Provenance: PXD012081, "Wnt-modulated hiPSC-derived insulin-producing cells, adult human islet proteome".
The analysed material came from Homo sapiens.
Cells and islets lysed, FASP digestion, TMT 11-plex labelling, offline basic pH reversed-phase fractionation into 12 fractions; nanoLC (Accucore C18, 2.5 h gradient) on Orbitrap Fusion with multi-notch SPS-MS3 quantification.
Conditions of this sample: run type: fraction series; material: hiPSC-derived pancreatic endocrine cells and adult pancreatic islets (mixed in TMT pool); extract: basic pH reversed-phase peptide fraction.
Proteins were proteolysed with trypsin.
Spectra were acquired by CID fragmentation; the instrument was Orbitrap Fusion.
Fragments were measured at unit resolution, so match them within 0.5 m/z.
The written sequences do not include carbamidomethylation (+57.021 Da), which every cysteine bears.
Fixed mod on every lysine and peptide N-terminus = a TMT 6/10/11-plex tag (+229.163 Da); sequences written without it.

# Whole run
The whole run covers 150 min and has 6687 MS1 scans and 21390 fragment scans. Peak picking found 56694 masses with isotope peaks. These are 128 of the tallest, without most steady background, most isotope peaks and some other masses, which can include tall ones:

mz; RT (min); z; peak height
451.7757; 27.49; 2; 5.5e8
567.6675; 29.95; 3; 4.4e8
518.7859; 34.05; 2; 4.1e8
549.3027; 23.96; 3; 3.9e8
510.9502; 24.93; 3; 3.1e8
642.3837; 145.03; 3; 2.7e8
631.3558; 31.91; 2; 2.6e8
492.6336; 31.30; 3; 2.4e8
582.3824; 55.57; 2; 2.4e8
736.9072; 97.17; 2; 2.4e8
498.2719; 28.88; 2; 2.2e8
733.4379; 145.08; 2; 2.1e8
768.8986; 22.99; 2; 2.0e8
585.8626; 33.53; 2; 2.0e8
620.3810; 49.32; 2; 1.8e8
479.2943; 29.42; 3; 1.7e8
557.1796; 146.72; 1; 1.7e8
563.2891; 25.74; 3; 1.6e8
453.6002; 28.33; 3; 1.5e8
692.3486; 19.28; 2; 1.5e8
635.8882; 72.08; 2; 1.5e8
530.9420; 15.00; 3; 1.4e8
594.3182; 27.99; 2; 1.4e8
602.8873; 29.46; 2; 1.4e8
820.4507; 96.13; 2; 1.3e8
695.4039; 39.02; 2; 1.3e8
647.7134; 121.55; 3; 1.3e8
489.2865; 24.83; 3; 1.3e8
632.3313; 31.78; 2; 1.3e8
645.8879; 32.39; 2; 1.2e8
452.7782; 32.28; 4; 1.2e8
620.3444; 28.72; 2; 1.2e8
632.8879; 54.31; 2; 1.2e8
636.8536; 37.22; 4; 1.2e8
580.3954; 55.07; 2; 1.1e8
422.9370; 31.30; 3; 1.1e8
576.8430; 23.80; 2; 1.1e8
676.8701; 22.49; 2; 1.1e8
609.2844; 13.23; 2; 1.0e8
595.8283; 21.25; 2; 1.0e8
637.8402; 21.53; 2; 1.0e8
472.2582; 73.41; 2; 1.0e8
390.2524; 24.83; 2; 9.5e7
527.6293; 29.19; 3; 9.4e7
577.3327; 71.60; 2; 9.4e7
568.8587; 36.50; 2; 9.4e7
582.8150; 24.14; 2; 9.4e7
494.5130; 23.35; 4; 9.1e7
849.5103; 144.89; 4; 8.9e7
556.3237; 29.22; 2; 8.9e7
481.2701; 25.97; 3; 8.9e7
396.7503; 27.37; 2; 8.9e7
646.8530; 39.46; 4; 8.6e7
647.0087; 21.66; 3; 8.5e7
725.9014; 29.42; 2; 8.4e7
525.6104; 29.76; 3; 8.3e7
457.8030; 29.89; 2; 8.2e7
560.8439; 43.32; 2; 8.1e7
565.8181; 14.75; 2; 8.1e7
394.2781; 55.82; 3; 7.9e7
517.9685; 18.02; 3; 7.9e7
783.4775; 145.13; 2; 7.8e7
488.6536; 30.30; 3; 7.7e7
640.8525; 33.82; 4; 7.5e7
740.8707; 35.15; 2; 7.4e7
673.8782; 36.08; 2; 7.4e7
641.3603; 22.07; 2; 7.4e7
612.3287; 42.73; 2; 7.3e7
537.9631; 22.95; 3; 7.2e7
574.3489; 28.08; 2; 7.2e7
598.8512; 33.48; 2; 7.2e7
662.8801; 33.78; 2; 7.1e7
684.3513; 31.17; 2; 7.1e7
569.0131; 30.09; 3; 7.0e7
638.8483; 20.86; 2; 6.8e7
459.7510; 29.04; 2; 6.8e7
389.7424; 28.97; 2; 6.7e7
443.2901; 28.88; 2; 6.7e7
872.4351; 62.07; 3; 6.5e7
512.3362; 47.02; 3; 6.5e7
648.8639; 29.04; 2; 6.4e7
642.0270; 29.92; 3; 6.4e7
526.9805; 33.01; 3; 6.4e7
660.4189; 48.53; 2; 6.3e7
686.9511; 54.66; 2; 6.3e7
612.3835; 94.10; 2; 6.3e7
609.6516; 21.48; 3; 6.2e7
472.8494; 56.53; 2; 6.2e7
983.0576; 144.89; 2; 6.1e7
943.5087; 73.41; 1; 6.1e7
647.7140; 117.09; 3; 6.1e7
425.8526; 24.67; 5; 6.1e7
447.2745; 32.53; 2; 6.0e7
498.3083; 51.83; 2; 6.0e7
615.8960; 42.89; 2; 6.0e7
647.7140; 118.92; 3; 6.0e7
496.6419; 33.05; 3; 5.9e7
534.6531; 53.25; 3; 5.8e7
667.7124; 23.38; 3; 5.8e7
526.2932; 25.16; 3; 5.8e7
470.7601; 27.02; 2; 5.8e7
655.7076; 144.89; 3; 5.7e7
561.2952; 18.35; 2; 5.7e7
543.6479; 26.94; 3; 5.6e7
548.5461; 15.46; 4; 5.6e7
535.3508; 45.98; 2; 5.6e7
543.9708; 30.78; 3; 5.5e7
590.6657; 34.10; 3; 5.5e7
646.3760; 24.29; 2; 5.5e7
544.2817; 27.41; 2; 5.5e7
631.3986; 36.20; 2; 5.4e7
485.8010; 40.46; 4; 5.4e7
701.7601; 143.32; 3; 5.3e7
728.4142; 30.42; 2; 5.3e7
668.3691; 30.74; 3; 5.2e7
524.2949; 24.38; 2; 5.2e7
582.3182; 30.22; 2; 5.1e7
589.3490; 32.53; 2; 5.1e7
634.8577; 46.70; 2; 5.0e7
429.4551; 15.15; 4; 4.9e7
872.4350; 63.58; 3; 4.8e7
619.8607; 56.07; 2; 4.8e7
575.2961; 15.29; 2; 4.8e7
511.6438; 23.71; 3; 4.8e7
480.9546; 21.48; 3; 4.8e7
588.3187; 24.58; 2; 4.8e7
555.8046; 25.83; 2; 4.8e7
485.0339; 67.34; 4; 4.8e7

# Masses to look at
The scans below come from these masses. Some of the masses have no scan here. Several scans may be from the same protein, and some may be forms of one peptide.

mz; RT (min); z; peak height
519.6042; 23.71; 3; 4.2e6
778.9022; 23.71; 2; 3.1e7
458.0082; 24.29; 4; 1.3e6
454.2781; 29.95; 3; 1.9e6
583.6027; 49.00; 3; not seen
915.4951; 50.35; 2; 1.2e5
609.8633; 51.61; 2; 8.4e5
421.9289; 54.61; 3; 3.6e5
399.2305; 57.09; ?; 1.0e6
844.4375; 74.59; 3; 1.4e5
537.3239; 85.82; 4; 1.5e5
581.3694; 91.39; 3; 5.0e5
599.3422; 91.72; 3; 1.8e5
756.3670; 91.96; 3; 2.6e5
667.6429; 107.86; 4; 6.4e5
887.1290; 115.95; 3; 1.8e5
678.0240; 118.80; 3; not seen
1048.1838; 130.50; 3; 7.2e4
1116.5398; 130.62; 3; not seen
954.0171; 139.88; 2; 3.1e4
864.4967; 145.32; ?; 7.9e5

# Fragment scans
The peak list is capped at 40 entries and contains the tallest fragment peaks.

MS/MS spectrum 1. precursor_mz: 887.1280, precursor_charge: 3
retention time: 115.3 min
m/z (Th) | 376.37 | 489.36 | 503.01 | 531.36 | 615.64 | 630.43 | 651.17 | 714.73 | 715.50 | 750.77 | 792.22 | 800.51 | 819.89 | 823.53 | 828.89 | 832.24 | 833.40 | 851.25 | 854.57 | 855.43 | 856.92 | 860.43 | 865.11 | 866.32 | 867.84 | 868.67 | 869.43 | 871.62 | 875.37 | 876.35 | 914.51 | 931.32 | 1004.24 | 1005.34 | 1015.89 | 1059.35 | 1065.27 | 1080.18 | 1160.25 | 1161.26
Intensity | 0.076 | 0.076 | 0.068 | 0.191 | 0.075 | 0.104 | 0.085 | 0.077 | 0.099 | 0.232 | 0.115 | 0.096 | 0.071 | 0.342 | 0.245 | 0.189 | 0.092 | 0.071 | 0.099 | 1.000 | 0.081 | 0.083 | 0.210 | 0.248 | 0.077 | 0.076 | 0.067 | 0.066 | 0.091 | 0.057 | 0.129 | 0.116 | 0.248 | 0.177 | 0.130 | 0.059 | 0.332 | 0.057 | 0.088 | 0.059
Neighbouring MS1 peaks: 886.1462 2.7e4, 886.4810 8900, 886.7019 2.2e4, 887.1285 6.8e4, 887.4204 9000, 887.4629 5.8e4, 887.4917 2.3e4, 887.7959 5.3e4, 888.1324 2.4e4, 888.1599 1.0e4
Assignments:
531.36	y5
630.43	y6 +V
832.24	y8 +SD
931.32	y9 +V
1059.35	y10 +Q
1160.25	y11 +T
828.89	y16²⁺
875.37	b5
1004.24	b6 +E
651.17	b9²⁺ +PQA
714.73	b10²⁺ +Q
750.77	b11²⁺ +A
865.11	b13²⁺ +TQ
914.51	b14²⁺ +V
1015.89	b16²⁺ +SD
1065.27	b17²⁺ +V
792.22	b12-NH3²⁺ or b12-H2O²⁺
833.40	y8 isotope
876.35	b5 isotope
1005.34	b6 isotope
1161.26	y11 isotope
Best hit: FTFHLEPQAQATQVSDVPATSR 0.99
From: Coiled-coil domain-containing protein 22 (CCDC22, O60826)

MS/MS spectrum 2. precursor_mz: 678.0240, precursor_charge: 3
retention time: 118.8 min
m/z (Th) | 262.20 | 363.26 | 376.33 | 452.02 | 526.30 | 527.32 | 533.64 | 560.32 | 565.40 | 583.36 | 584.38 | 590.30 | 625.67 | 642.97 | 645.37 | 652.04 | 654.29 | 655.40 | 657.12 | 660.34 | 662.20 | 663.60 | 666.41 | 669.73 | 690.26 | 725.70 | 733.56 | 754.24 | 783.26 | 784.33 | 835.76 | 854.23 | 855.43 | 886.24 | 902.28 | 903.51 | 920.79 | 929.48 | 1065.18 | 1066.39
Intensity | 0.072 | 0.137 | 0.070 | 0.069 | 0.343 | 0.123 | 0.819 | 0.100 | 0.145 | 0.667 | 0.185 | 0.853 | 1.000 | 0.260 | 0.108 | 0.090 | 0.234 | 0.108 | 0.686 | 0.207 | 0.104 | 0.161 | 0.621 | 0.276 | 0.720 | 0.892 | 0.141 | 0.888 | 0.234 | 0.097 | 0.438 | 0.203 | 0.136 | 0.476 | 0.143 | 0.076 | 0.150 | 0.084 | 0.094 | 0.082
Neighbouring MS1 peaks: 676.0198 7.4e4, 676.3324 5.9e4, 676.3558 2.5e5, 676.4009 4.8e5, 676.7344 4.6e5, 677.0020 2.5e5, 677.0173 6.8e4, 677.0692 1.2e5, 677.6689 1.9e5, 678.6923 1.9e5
Assignments:
262.20	y2 +SR
363.26	y3 +T
526.30	y4 +Y
583.36	y5 +G
654.29	y6 +A
783.26	y7 +E
854.23	y8 +A
560.32	b3 +TTQ
902.28	b6 +ITQ
452.02	b6²⁺
590.30	b8²⁺ +YL
625.67	b9²⁺ +A
690.26	b10²⁺ +E
725.70	b11²⁺ +A
754.24	b12²⁺ +G
835.76	b13²⁺ +Y
886.24	b14²⁺ +T
929.48	b15²⁺ +S
645.37	a4
527.32	y4 isotope
584.38	y5 isotope
784.33	y7 isotope
855.43	y8 isotope
Best hit: TTQITQYLAEAGYTSR 0.99
From: ATP-dependent RNA helicase DHX8 (DHX8, Q14562)

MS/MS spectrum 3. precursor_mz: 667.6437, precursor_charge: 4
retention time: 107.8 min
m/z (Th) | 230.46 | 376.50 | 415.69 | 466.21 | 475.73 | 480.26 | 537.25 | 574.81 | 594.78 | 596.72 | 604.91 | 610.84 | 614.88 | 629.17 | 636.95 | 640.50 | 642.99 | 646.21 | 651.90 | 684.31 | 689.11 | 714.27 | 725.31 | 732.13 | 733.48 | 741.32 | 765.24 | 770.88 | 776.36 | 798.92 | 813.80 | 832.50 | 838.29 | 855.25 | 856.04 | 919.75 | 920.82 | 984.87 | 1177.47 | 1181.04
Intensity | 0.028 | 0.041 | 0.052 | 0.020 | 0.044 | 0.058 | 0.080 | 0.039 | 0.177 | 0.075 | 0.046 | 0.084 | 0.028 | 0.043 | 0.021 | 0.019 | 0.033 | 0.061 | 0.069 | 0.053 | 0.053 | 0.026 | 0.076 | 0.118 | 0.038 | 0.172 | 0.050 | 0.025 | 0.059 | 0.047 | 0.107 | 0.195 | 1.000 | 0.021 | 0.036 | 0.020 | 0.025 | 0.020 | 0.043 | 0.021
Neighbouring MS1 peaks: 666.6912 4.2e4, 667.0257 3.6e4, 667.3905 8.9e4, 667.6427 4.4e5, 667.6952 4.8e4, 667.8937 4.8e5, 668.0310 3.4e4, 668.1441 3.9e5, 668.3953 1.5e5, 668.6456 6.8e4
Assignments:
733.48	y4
594.78	y6²⁺ +PK
984.87	y12²⁺
537.25	b5²⁺
610.84	b6²⁺ +F
741.32	b8²⁺ +FN
732.13	b8-H2O²⁺ or b12³⁺
Best hit: LKEENFFNPKEEVK 0.99
From: Insulin-like growth factor 2 mRNA-binding protein 2 (IGF2BP2, Q9Y6M1)

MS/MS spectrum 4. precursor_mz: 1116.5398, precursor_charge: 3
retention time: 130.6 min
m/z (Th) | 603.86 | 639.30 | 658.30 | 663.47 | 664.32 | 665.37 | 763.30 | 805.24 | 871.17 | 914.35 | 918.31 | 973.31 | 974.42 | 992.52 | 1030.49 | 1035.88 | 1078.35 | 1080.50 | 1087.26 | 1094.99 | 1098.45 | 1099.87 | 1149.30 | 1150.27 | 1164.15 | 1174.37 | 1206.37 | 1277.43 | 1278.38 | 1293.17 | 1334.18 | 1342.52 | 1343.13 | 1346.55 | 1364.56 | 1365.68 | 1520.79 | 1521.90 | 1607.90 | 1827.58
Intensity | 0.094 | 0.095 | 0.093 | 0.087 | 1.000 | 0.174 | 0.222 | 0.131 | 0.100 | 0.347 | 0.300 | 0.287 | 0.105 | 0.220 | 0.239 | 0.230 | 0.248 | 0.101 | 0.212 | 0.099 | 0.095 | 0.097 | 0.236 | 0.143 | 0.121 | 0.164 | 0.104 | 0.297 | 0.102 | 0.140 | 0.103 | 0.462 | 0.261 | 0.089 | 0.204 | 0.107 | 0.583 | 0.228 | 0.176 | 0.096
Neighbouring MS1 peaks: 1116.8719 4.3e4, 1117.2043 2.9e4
Assignments:
664.32	y3 +CQK
763.30	y4 +V
973.31	y6 +PL
1030.49	y7 +G
1174.37	y9 +SG
1346.55	y11 +GD
871.17	y14²⁺ +SCM(ox)
1827.58	y15 +S
914.35	y15²⁺
1035.88	y18²⁺ +SGV
1099.87	y20²⁺ +GA
658.30	b4
805.24	b5 +M(ox)
918.31	b6 +I
1078.35	b7 +C
1149.30	b8 +A
1206.37	b9 +G
603.86	b9²⁺
1277.43	b10 +A
639.30	b10²⁺
1364.56	b11 +S
1520.79	b13 +GV
1293.17	b24²⁺
1342.52	b25²⁺ +V
992.52	y17²⁺ or b17-H2O²⁺
1087.26	b19²⁺ or y8
665.37	y3 isotope
974.42	y6 isotope
1150.27	b8 isotope
1278.38	b10 isotope
1365.68	b11 isotope
1521.90	b13 isotope
Best hit: ITDVM(ox)ICAGASGVSSCM(ox)GDSGGPLVCQK 0.90
From: Chymotrypsinogen B2 (CTRB2, Q6GPI1) (or a close relative)

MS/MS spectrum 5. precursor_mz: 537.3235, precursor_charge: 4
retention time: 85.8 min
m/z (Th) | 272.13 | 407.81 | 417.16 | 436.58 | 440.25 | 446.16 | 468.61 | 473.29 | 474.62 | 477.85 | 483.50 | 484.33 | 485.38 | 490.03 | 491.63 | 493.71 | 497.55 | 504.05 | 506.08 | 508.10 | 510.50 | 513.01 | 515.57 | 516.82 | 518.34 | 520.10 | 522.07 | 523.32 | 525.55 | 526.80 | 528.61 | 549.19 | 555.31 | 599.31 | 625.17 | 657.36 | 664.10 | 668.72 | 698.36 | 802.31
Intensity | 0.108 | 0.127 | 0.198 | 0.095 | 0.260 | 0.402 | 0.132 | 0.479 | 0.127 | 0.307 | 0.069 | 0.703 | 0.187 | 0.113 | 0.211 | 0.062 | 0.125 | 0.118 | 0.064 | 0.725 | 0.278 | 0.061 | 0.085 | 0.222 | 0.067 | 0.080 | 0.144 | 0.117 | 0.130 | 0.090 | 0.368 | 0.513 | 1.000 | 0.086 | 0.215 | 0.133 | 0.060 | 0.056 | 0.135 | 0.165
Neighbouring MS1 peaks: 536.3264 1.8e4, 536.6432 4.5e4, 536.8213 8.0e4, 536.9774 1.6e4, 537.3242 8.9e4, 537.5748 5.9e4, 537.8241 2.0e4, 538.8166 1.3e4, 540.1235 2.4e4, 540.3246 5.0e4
Assignments:
484.33	y4
599.31	y5 +D
698.36	y6 +V
518.34	y9²⁺ +HSI
497.55	y11³⁺ +KP
657.36	b4
508.10	b5²⁺ +K
417.16	b7³⁺ +PH
668.72	b8²⁺ +S
446.16	b8³⁺
516.82	b10³⁺ +IV
555.31	b11³⁺ +D
625.17	b7²⁺ or b13³⁺
485.38	y4 isotope
Best hit: LNAEKPHSIVDPLVR 0.99
From: 1-phosphatidylinositol 4,5-bisphosphate phosphodiesterase delta-3 (PLCD3, Q8N3E9)

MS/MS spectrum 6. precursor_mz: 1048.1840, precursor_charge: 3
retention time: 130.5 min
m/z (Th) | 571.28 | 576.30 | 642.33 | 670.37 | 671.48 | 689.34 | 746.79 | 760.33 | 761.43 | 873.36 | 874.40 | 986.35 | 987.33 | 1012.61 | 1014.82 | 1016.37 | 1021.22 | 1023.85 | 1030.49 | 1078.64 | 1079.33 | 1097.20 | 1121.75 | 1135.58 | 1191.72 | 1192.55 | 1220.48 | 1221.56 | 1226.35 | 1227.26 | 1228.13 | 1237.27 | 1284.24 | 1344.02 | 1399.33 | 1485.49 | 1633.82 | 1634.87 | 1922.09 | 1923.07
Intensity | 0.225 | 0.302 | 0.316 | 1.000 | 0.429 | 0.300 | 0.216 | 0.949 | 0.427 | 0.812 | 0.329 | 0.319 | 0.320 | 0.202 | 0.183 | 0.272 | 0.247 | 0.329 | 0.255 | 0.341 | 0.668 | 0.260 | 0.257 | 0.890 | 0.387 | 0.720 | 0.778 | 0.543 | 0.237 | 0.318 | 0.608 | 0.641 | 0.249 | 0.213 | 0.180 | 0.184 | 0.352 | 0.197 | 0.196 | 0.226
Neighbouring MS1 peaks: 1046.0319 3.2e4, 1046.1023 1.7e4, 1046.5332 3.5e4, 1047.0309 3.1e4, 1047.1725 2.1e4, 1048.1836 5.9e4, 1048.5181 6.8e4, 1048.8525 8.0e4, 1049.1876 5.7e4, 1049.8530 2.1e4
Assignments:
576.30	y5
689.34	y6 +L
760.33	y7 +A
873.36	y8 +I
986.35	y9 +L
1220.48	y11 +PH
1023.85	y17²⁺
1237.27	y22²⁺
1344.02	y25²⁺ +GGV
571.28	b4
670.37	b5 +V
1097.20	b10
1226.35	b11 +E
1633.82	b14 +YED
1079.33	b18²⁺
1135.58	b19²⁺ +L
1192.55	b20²⁺ +I
1227.26	b21²⁺ +A
1284.24	b22²⁺ +L
746.79	y13-NH3²⁺ or y13-H2O²⁺
1014.82	y17-H2O²⁺ or y17-NH3²⁺
671.48	b5 isotope
761.43	y7 isotope
874.40	y8 isotope
1221.56	y11 isotope
1634.87	b14 isotope
Best hit: VQGGVPAGSDEYEDECPHLIALSSLNR 0.90
From: Serine/threonine-protein kinase RIO2 (RIOK2, Q9BVS4)

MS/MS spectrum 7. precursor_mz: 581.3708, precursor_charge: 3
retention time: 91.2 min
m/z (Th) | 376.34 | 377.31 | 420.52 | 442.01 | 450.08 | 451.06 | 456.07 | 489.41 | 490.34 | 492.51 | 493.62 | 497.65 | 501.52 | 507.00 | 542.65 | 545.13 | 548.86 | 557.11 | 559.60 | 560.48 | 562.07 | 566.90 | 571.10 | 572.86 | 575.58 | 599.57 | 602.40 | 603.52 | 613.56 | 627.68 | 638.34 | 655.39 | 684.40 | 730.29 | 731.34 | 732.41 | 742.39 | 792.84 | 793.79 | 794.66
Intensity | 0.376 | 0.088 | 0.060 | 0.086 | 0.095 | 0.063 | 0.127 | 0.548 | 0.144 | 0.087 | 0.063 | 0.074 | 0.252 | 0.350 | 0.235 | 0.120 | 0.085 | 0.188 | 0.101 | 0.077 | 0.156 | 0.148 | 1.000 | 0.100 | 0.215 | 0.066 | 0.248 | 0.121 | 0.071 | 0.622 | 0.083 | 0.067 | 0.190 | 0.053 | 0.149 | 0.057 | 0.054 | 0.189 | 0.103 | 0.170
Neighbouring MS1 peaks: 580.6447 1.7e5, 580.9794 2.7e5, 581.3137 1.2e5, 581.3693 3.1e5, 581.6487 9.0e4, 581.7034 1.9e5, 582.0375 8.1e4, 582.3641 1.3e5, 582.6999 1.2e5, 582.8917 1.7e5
Assignments:
376.34	y1 +K
489.41	y2 +I
602.40	y3 +I
731.34	y4 +E
655.39	b4
420.52	b6²⁺ +PS
456.07	b7²⁺ +A
571.10	b9²⁺ +TE
627.68	b10²⁺ +I
684.40	b11²⁺ +I
613.56	y10-H2O²⁺
638.34	b4-NH3
575.58	precursor-H2O³⁺
377.31	y1 isotope
490.34	y2 isotope
603.52	y3 isotope
732.41	y4 isotope
Best hit: RIGVPSATEIIK 0.99
From: Nucleolar RNA helicase 2 (DDX21, Q9NR30)

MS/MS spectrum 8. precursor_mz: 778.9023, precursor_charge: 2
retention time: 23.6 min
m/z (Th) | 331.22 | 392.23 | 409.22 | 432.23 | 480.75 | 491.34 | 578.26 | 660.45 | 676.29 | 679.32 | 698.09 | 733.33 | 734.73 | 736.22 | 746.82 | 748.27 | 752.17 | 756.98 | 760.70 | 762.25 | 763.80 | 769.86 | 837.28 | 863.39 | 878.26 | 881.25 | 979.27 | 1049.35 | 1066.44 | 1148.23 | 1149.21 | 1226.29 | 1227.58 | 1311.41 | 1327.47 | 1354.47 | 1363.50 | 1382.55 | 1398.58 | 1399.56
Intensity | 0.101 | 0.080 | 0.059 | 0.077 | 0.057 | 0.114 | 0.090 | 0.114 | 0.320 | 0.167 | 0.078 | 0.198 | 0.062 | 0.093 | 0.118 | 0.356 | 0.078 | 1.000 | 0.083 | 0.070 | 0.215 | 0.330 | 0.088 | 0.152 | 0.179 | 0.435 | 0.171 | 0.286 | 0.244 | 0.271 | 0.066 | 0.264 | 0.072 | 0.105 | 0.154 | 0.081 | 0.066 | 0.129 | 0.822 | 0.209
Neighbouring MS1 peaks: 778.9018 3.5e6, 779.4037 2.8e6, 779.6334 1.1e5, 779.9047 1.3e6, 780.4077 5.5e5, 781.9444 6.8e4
Assignments:
409.22	y3 +YAR
676.29	y6 +PAV
878.26	y8 +TT
979.27	y9 +T
1066.44	y10 +S
1226.29	y11 +C
331.22	b1 +T
491.34	b2 +C
578.26	b3 +S
679.32	b4 +T
881.25	b6 +TT
1049.35	b8 +PA
1148.23	b9 +V
1311.41	b10 +Y
1382.55	b11 +A
392.23	y3-NH3
762.25	b5-H2O
863.39	b6-H2O
752.17	a5
1354.47	a11
769.86	precursor-H2O²⁺
1149.21	b9 isotope
Best hit: TCSTTTPAVYAR 0.99
From: Chymotrypsinogen B2 (CTRB2, Q6GPI1)

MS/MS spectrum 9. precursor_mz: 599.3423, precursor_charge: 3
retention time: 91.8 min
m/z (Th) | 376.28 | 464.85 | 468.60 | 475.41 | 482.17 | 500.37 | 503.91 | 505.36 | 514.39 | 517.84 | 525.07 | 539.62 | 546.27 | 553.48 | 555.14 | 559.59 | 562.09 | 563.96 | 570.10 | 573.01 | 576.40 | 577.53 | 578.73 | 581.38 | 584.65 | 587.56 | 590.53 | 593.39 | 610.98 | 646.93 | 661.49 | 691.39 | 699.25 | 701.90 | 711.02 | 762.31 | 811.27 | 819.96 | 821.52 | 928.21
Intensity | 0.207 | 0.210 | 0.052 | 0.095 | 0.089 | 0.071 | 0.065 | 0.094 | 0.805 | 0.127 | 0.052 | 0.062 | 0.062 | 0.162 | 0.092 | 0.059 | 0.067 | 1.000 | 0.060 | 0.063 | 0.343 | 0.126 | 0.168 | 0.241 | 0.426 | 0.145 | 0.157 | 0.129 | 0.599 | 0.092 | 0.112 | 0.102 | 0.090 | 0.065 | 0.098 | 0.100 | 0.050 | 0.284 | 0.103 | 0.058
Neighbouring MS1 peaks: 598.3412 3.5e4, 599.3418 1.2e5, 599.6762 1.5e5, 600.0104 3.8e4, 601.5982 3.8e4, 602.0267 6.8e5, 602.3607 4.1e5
Assignments:
376.28	y1 +K
475.41	y2 +V
576.40	y3 +T
691.39	y4 +D
482.17	y7²⁺ +TVA
517.84	b6²⁺
553.48	b7²⁺ +A
610.98	b8²⁺ +D
661.49	b9²⁺ +T
711.02	b10²⁺ +V
701.90	b10-H2O²⁺
593.39	precursor-H2O³⁺
577.53	y3 isotope
Best hit: DRFWTVADTVK 0.99
From: Midasin (MDN1, Q9NU22)

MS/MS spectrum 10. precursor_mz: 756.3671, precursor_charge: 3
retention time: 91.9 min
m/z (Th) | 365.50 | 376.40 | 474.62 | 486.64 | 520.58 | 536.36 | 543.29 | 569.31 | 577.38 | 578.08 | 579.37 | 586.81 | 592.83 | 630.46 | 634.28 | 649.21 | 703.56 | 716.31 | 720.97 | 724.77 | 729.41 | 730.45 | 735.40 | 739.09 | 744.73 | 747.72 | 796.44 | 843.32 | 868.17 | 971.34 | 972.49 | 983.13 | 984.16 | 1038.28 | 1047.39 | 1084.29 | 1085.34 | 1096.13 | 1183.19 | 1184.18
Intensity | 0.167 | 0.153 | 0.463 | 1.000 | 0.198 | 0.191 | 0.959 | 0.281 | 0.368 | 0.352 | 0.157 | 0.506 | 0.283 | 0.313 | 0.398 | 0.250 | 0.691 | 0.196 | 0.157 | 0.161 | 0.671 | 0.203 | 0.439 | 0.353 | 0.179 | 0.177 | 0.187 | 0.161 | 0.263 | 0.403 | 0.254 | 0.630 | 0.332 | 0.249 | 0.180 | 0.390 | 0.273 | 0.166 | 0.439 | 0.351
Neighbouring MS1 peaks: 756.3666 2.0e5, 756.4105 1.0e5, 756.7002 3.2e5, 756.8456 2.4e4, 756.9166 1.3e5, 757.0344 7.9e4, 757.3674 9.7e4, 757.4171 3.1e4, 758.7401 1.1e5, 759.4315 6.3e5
Assignments:
739.09	y5
868.17	y6 +E
983.13	y7 +D
1096.13	y8 +L
1183.19	y9 +S
649.21	y10²⁺ +I
729.41	b5
843.32	b6 +N
971.34	b7 +Q
1084.29	b8 +I
543.29	b8²⁺
586.81	b9²⁺ +S
1047.39	b16²⁺
720.97	y5-H2O
577.38	b9-H2O²⁺
730.45	b5 isotope
972.49	b7 isotope
984.16	y7 isotope
1085.34	b8 isotope
1184.18	y9 isotope
Best hit: ISEAVNQISLDECM(ox)EQR 0.99
From: Putative ATP-dependent RNA helicase DHX57 (DHX57, Q6P158)

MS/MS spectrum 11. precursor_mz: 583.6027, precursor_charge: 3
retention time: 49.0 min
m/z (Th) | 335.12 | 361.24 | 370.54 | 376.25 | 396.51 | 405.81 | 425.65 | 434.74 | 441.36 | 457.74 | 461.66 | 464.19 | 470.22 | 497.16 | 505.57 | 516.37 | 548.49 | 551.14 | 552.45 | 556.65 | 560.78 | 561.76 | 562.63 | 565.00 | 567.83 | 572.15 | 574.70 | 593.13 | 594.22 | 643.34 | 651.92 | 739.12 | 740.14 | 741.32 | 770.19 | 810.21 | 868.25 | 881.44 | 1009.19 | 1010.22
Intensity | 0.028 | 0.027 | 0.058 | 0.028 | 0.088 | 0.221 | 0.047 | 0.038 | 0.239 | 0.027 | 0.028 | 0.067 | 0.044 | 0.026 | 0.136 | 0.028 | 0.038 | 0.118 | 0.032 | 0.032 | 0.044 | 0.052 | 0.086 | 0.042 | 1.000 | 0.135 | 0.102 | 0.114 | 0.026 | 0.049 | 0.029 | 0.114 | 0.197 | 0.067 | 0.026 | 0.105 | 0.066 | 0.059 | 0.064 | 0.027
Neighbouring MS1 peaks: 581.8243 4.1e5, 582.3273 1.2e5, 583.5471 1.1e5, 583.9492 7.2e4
Assignments:
335.12	y2 +CR
464.19	y3 +E
593.13	y4 +E
740.14	y5 +F
868.25	y6 +Q
434.74	y6²⁺
470.22	y7²⁺ +A
739.12	b4
810.21	b5 +A
405.81	b5²⁺
881.44	b6 +A
441.36	b6²⁺
643.34	b9²⁺ +QFE
505.57	y8²⁺ or b7²⁺
594.22	y4 isotope
741.32	y5 isotope
Best hit: CYSVAAQFEECR 0.99
From: DnaJ homolog subfamily C member 13 (DNAJC13, O75165)

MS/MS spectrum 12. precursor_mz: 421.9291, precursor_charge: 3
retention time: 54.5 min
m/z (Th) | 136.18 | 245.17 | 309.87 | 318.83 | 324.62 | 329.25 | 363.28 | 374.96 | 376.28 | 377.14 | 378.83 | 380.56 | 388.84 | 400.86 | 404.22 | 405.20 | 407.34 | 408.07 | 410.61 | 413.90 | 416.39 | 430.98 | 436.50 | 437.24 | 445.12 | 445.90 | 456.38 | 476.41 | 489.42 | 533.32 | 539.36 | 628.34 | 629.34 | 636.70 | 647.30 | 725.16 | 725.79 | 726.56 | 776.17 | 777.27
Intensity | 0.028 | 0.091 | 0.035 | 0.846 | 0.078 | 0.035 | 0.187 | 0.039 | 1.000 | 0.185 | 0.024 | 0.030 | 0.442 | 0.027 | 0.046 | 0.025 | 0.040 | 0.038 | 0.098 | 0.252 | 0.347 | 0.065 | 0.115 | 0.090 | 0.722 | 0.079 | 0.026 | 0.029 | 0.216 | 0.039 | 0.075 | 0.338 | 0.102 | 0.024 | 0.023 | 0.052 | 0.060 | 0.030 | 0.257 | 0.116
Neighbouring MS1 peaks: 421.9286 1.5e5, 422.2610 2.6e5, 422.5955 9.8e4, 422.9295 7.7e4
Assignments: -
Best hit: unidentified

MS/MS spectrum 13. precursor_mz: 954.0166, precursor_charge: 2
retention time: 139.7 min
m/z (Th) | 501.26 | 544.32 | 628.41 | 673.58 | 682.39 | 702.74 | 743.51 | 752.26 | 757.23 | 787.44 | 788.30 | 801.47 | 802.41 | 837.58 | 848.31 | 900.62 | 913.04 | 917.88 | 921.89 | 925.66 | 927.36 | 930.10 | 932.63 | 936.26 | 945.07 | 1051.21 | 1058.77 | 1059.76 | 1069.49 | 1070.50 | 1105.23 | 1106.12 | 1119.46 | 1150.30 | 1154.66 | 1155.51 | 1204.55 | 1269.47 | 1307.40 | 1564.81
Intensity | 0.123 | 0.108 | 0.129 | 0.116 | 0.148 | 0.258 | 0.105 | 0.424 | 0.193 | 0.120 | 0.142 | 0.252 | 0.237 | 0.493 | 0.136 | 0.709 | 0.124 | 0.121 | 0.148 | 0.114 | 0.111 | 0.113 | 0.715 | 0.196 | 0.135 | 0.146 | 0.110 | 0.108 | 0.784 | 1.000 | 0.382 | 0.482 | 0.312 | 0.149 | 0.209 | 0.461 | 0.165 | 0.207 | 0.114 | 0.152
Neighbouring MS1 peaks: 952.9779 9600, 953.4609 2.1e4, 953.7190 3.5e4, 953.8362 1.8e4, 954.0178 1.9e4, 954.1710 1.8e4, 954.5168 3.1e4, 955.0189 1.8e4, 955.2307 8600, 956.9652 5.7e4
Assignments:
757.23	y6
1307.40	y11
1564.81	y14 +GAE
1051.21	b8
1150.30	b9 +V
945.07	precursor-H2O²⁺
Best hit: IGAEYSSNVPVWSLR 0.90
From: Protein O-mannosyl-transferase 1 (POMT1, Q9Y6A1)

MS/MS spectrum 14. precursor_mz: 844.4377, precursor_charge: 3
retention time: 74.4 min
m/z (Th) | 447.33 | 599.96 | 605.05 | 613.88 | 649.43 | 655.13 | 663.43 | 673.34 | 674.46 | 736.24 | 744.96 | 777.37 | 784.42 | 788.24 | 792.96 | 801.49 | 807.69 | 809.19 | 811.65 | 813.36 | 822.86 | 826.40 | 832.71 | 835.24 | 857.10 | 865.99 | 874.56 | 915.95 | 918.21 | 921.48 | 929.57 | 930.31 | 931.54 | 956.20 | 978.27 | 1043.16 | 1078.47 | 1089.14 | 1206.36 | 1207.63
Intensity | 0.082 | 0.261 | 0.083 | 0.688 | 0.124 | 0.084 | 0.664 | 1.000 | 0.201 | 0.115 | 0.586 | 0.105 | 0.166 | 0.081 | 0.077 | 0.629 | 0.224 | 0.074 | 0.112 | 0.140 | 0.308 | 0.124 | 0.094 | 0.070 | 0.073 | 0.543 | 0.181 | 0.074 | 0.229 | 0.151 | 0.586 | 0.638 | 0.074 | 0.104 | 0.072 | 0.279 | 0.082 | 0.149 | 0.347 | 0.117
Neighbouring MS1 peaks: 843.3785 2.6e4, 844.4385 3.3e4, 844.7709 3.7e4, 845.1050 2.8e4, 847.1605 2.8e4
Assignments:
447.33	y2 +AK
673.34	y4 +PE
930.31	y6 +EQ
1206.36	y8 +YL
807.69	y12²⁺
921.48	y14²⁺ +IN(deam)
918.21	b6
1089.14	b8 +GN
613.88	b9²⁺ +H
663.43	b10²⁺ +V
744.96	b11²⁺ +Y
865.99	b13²⁺ +LE
929.57	b14²⁺ +Q
978.27	b15²⁺ +P
1078.47	b17²⁺ +EA
605.05	b9-NH3²⁺ or b9-H2O²⁺
736.24	b11-NH3²⁺ or b11-H2O²⁺
801.49	b12²⁺ or y5
1043.16	b16²⁺ or y7
674.46	y4 isotope
Best hit: SNVCIN(deam)GNHVYLEQPEAK 0.85; or SNVCINGN(deam)HVYLEQPEAK 0.05
Too few site-determining ions to place the modification firmly.
From: Rab11 family-interacting protein 1 (RAB11FIP1, Q6WKZ4)

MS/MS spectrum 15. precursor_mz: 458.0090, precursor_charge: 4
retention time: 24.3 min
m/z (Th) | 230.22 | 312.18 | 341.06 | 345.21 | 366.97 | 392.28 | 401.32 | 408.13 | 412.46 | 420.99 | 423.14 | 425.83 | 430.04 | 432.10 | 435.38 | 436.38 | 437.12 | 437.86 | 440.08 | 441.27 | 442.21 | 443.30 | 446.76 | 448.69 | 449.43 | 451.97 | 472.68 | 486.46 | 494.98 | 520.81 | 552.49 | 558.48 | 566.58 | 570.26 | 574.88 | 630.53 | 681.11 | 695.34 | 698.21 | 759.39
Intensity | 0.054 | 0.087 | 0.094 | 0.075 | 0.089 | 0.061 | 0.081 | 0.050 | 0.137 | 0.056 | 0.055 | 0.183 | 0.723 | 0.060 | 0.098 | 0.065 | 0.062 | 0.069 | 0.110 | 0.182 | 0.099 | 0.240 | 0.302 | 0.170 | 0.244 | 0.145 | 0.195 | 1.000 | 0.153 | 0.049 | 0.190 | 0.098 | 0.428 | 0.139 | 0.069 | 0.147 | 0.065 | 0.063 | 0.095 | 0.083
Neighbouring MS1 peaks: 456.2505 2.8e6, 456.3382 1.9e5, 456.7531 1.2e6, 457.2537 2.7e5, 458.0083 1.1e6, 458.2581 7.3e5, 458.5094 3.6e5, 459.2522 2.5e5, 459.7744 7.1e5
Assignments:
312.18	y2 +HR
441.27	y3 +E
570.26	y4 +E
698.21	y5 +Q
401.32	b3²⁺ +KIT
566.58	b6²⁺ +GLC
630.53	b7²⁺ +Q
759.39	b9²⁺ +EE
423.14	y3-H2O
430.04	y6²⁺ or b4²⁺
486.46	y7²⁺ or b5²⁺
Best hit: KITGLCQEEHR 0.99
From: Large ribosomal subunit protein mL66 (MRPS18A, Q9NVS2)

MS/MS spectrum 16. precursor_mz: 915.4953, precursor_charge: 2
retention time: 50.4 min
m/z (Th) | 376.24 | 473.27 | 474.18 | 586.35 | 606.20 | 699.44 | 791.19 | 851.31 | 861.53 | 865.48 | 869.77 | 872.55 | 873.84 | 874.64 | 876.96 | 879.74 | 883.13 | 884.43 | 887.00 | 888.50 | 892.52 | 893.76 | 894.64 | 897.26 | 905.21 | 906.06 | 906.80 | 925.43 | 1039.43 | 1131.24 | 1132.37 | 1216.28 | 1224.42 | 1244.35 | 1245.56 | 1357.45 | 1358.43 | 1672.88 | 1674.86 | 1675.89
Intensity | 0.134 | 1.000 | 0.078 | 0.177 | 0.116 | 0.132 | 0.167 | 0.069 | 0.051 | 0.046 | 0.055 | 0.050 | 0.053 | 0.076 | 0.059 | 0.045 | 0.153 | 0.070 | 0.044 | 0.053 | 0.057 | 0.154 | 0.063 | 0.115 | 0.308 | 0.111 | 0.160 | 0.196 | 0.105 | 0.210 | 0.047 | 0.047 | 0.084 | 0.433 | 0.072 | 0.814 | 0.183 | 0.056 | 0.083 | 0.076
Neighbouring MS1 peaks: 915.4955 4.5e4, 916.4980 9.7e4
Assignments:
376.24	y1 +K
473.27	y2 +P
586.35	y3 +L
699.44	y4 +L
925.43	y6 +PE
1039.43	y7 +N
1224.42	y9 +GQ
606.20	b3 +SCE
791.19	b5 +GQ
905.21	b6 +N
1131.24	b8 +PE
1244.35	b9 +L
1357.45	b10 +L
1216.28	a9
474.18	y2 isotope
906.06	b6 isotope
1132.37	b8 isotope
1358.43	b10 isotope
Best hit: SCEGQNPELLPK 0.99
From: Anillin (ANLN, Q9NQW6)

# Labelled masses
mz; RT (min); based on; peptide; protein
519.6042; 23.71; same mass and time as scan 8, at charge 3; TCSTTTPAVYAR; CTRB2
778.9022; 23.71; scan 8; TCSTTTPAVYAR; CTRB2
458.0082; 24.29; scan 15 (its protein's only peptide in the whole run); KITGLCQEEHR; MRPS18A (rests on one peptide)
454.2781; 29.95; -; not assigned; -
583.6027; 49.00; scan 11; CYSVAAQFEECR; DNAJC13
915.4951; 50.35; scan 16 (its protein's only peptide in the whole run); SCEGQNPELLPK; ANLN (rests on one peptide)
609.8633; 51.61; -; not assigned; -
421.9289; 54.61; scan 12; not assigned; -
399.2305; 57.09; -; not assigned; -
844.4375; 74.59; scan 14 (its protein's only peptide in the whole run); SNVCIN(deam)GNHVYLEQPEAK (site uncertain); RAB11FIP1 (rests on one peptide)
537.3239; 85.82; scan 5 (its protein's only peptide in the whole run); LNAEKPHSIVDPLVR; PLCD3 (rests on one peptide)
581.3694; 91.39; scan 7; RIGVPSATEIIK; DDX21
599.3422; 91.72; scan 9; DRFWTVADTVK; MDN1
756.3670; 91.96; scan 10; ISEAVNQISLDECM(ox)EQR; DHX57
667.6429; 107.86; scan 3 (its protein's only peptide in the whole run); LKEENFFNPKEEVK; IGF2BP2 (rests on one peptide)
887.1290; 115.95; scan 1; FTFHLEPQAQATQVSDVPATSR; CCDC22
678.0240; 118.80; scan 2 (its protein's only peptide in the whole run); TTQITQYLAEAGYTSR; DHX8 (rests on one peptide)
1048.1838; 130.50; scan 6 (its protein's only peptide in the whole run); VQGGVPAGSDEYEDECPHLIALSSLNR; RIOK2 (rests on one peptide)
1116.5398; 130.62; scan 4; ITDVM(ox)ICAGASGVSSCM(ox)GDSGGPLVCQK; CTRB2 (or a close relative)
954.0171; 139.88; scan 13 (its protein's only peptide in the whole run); IGAEYSSNVPVWSLR; POMT1 (rests on one peptide)
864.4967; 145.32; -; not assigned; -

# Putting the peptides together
- Scans 4 and 8: 2 peptides of Chymotrypsinogen B2 (CTRB2, Q6GPI1). These scans cover residues 194-221 and 237-248 of its 263 residues. 1 of the peptides could also come from a close relative.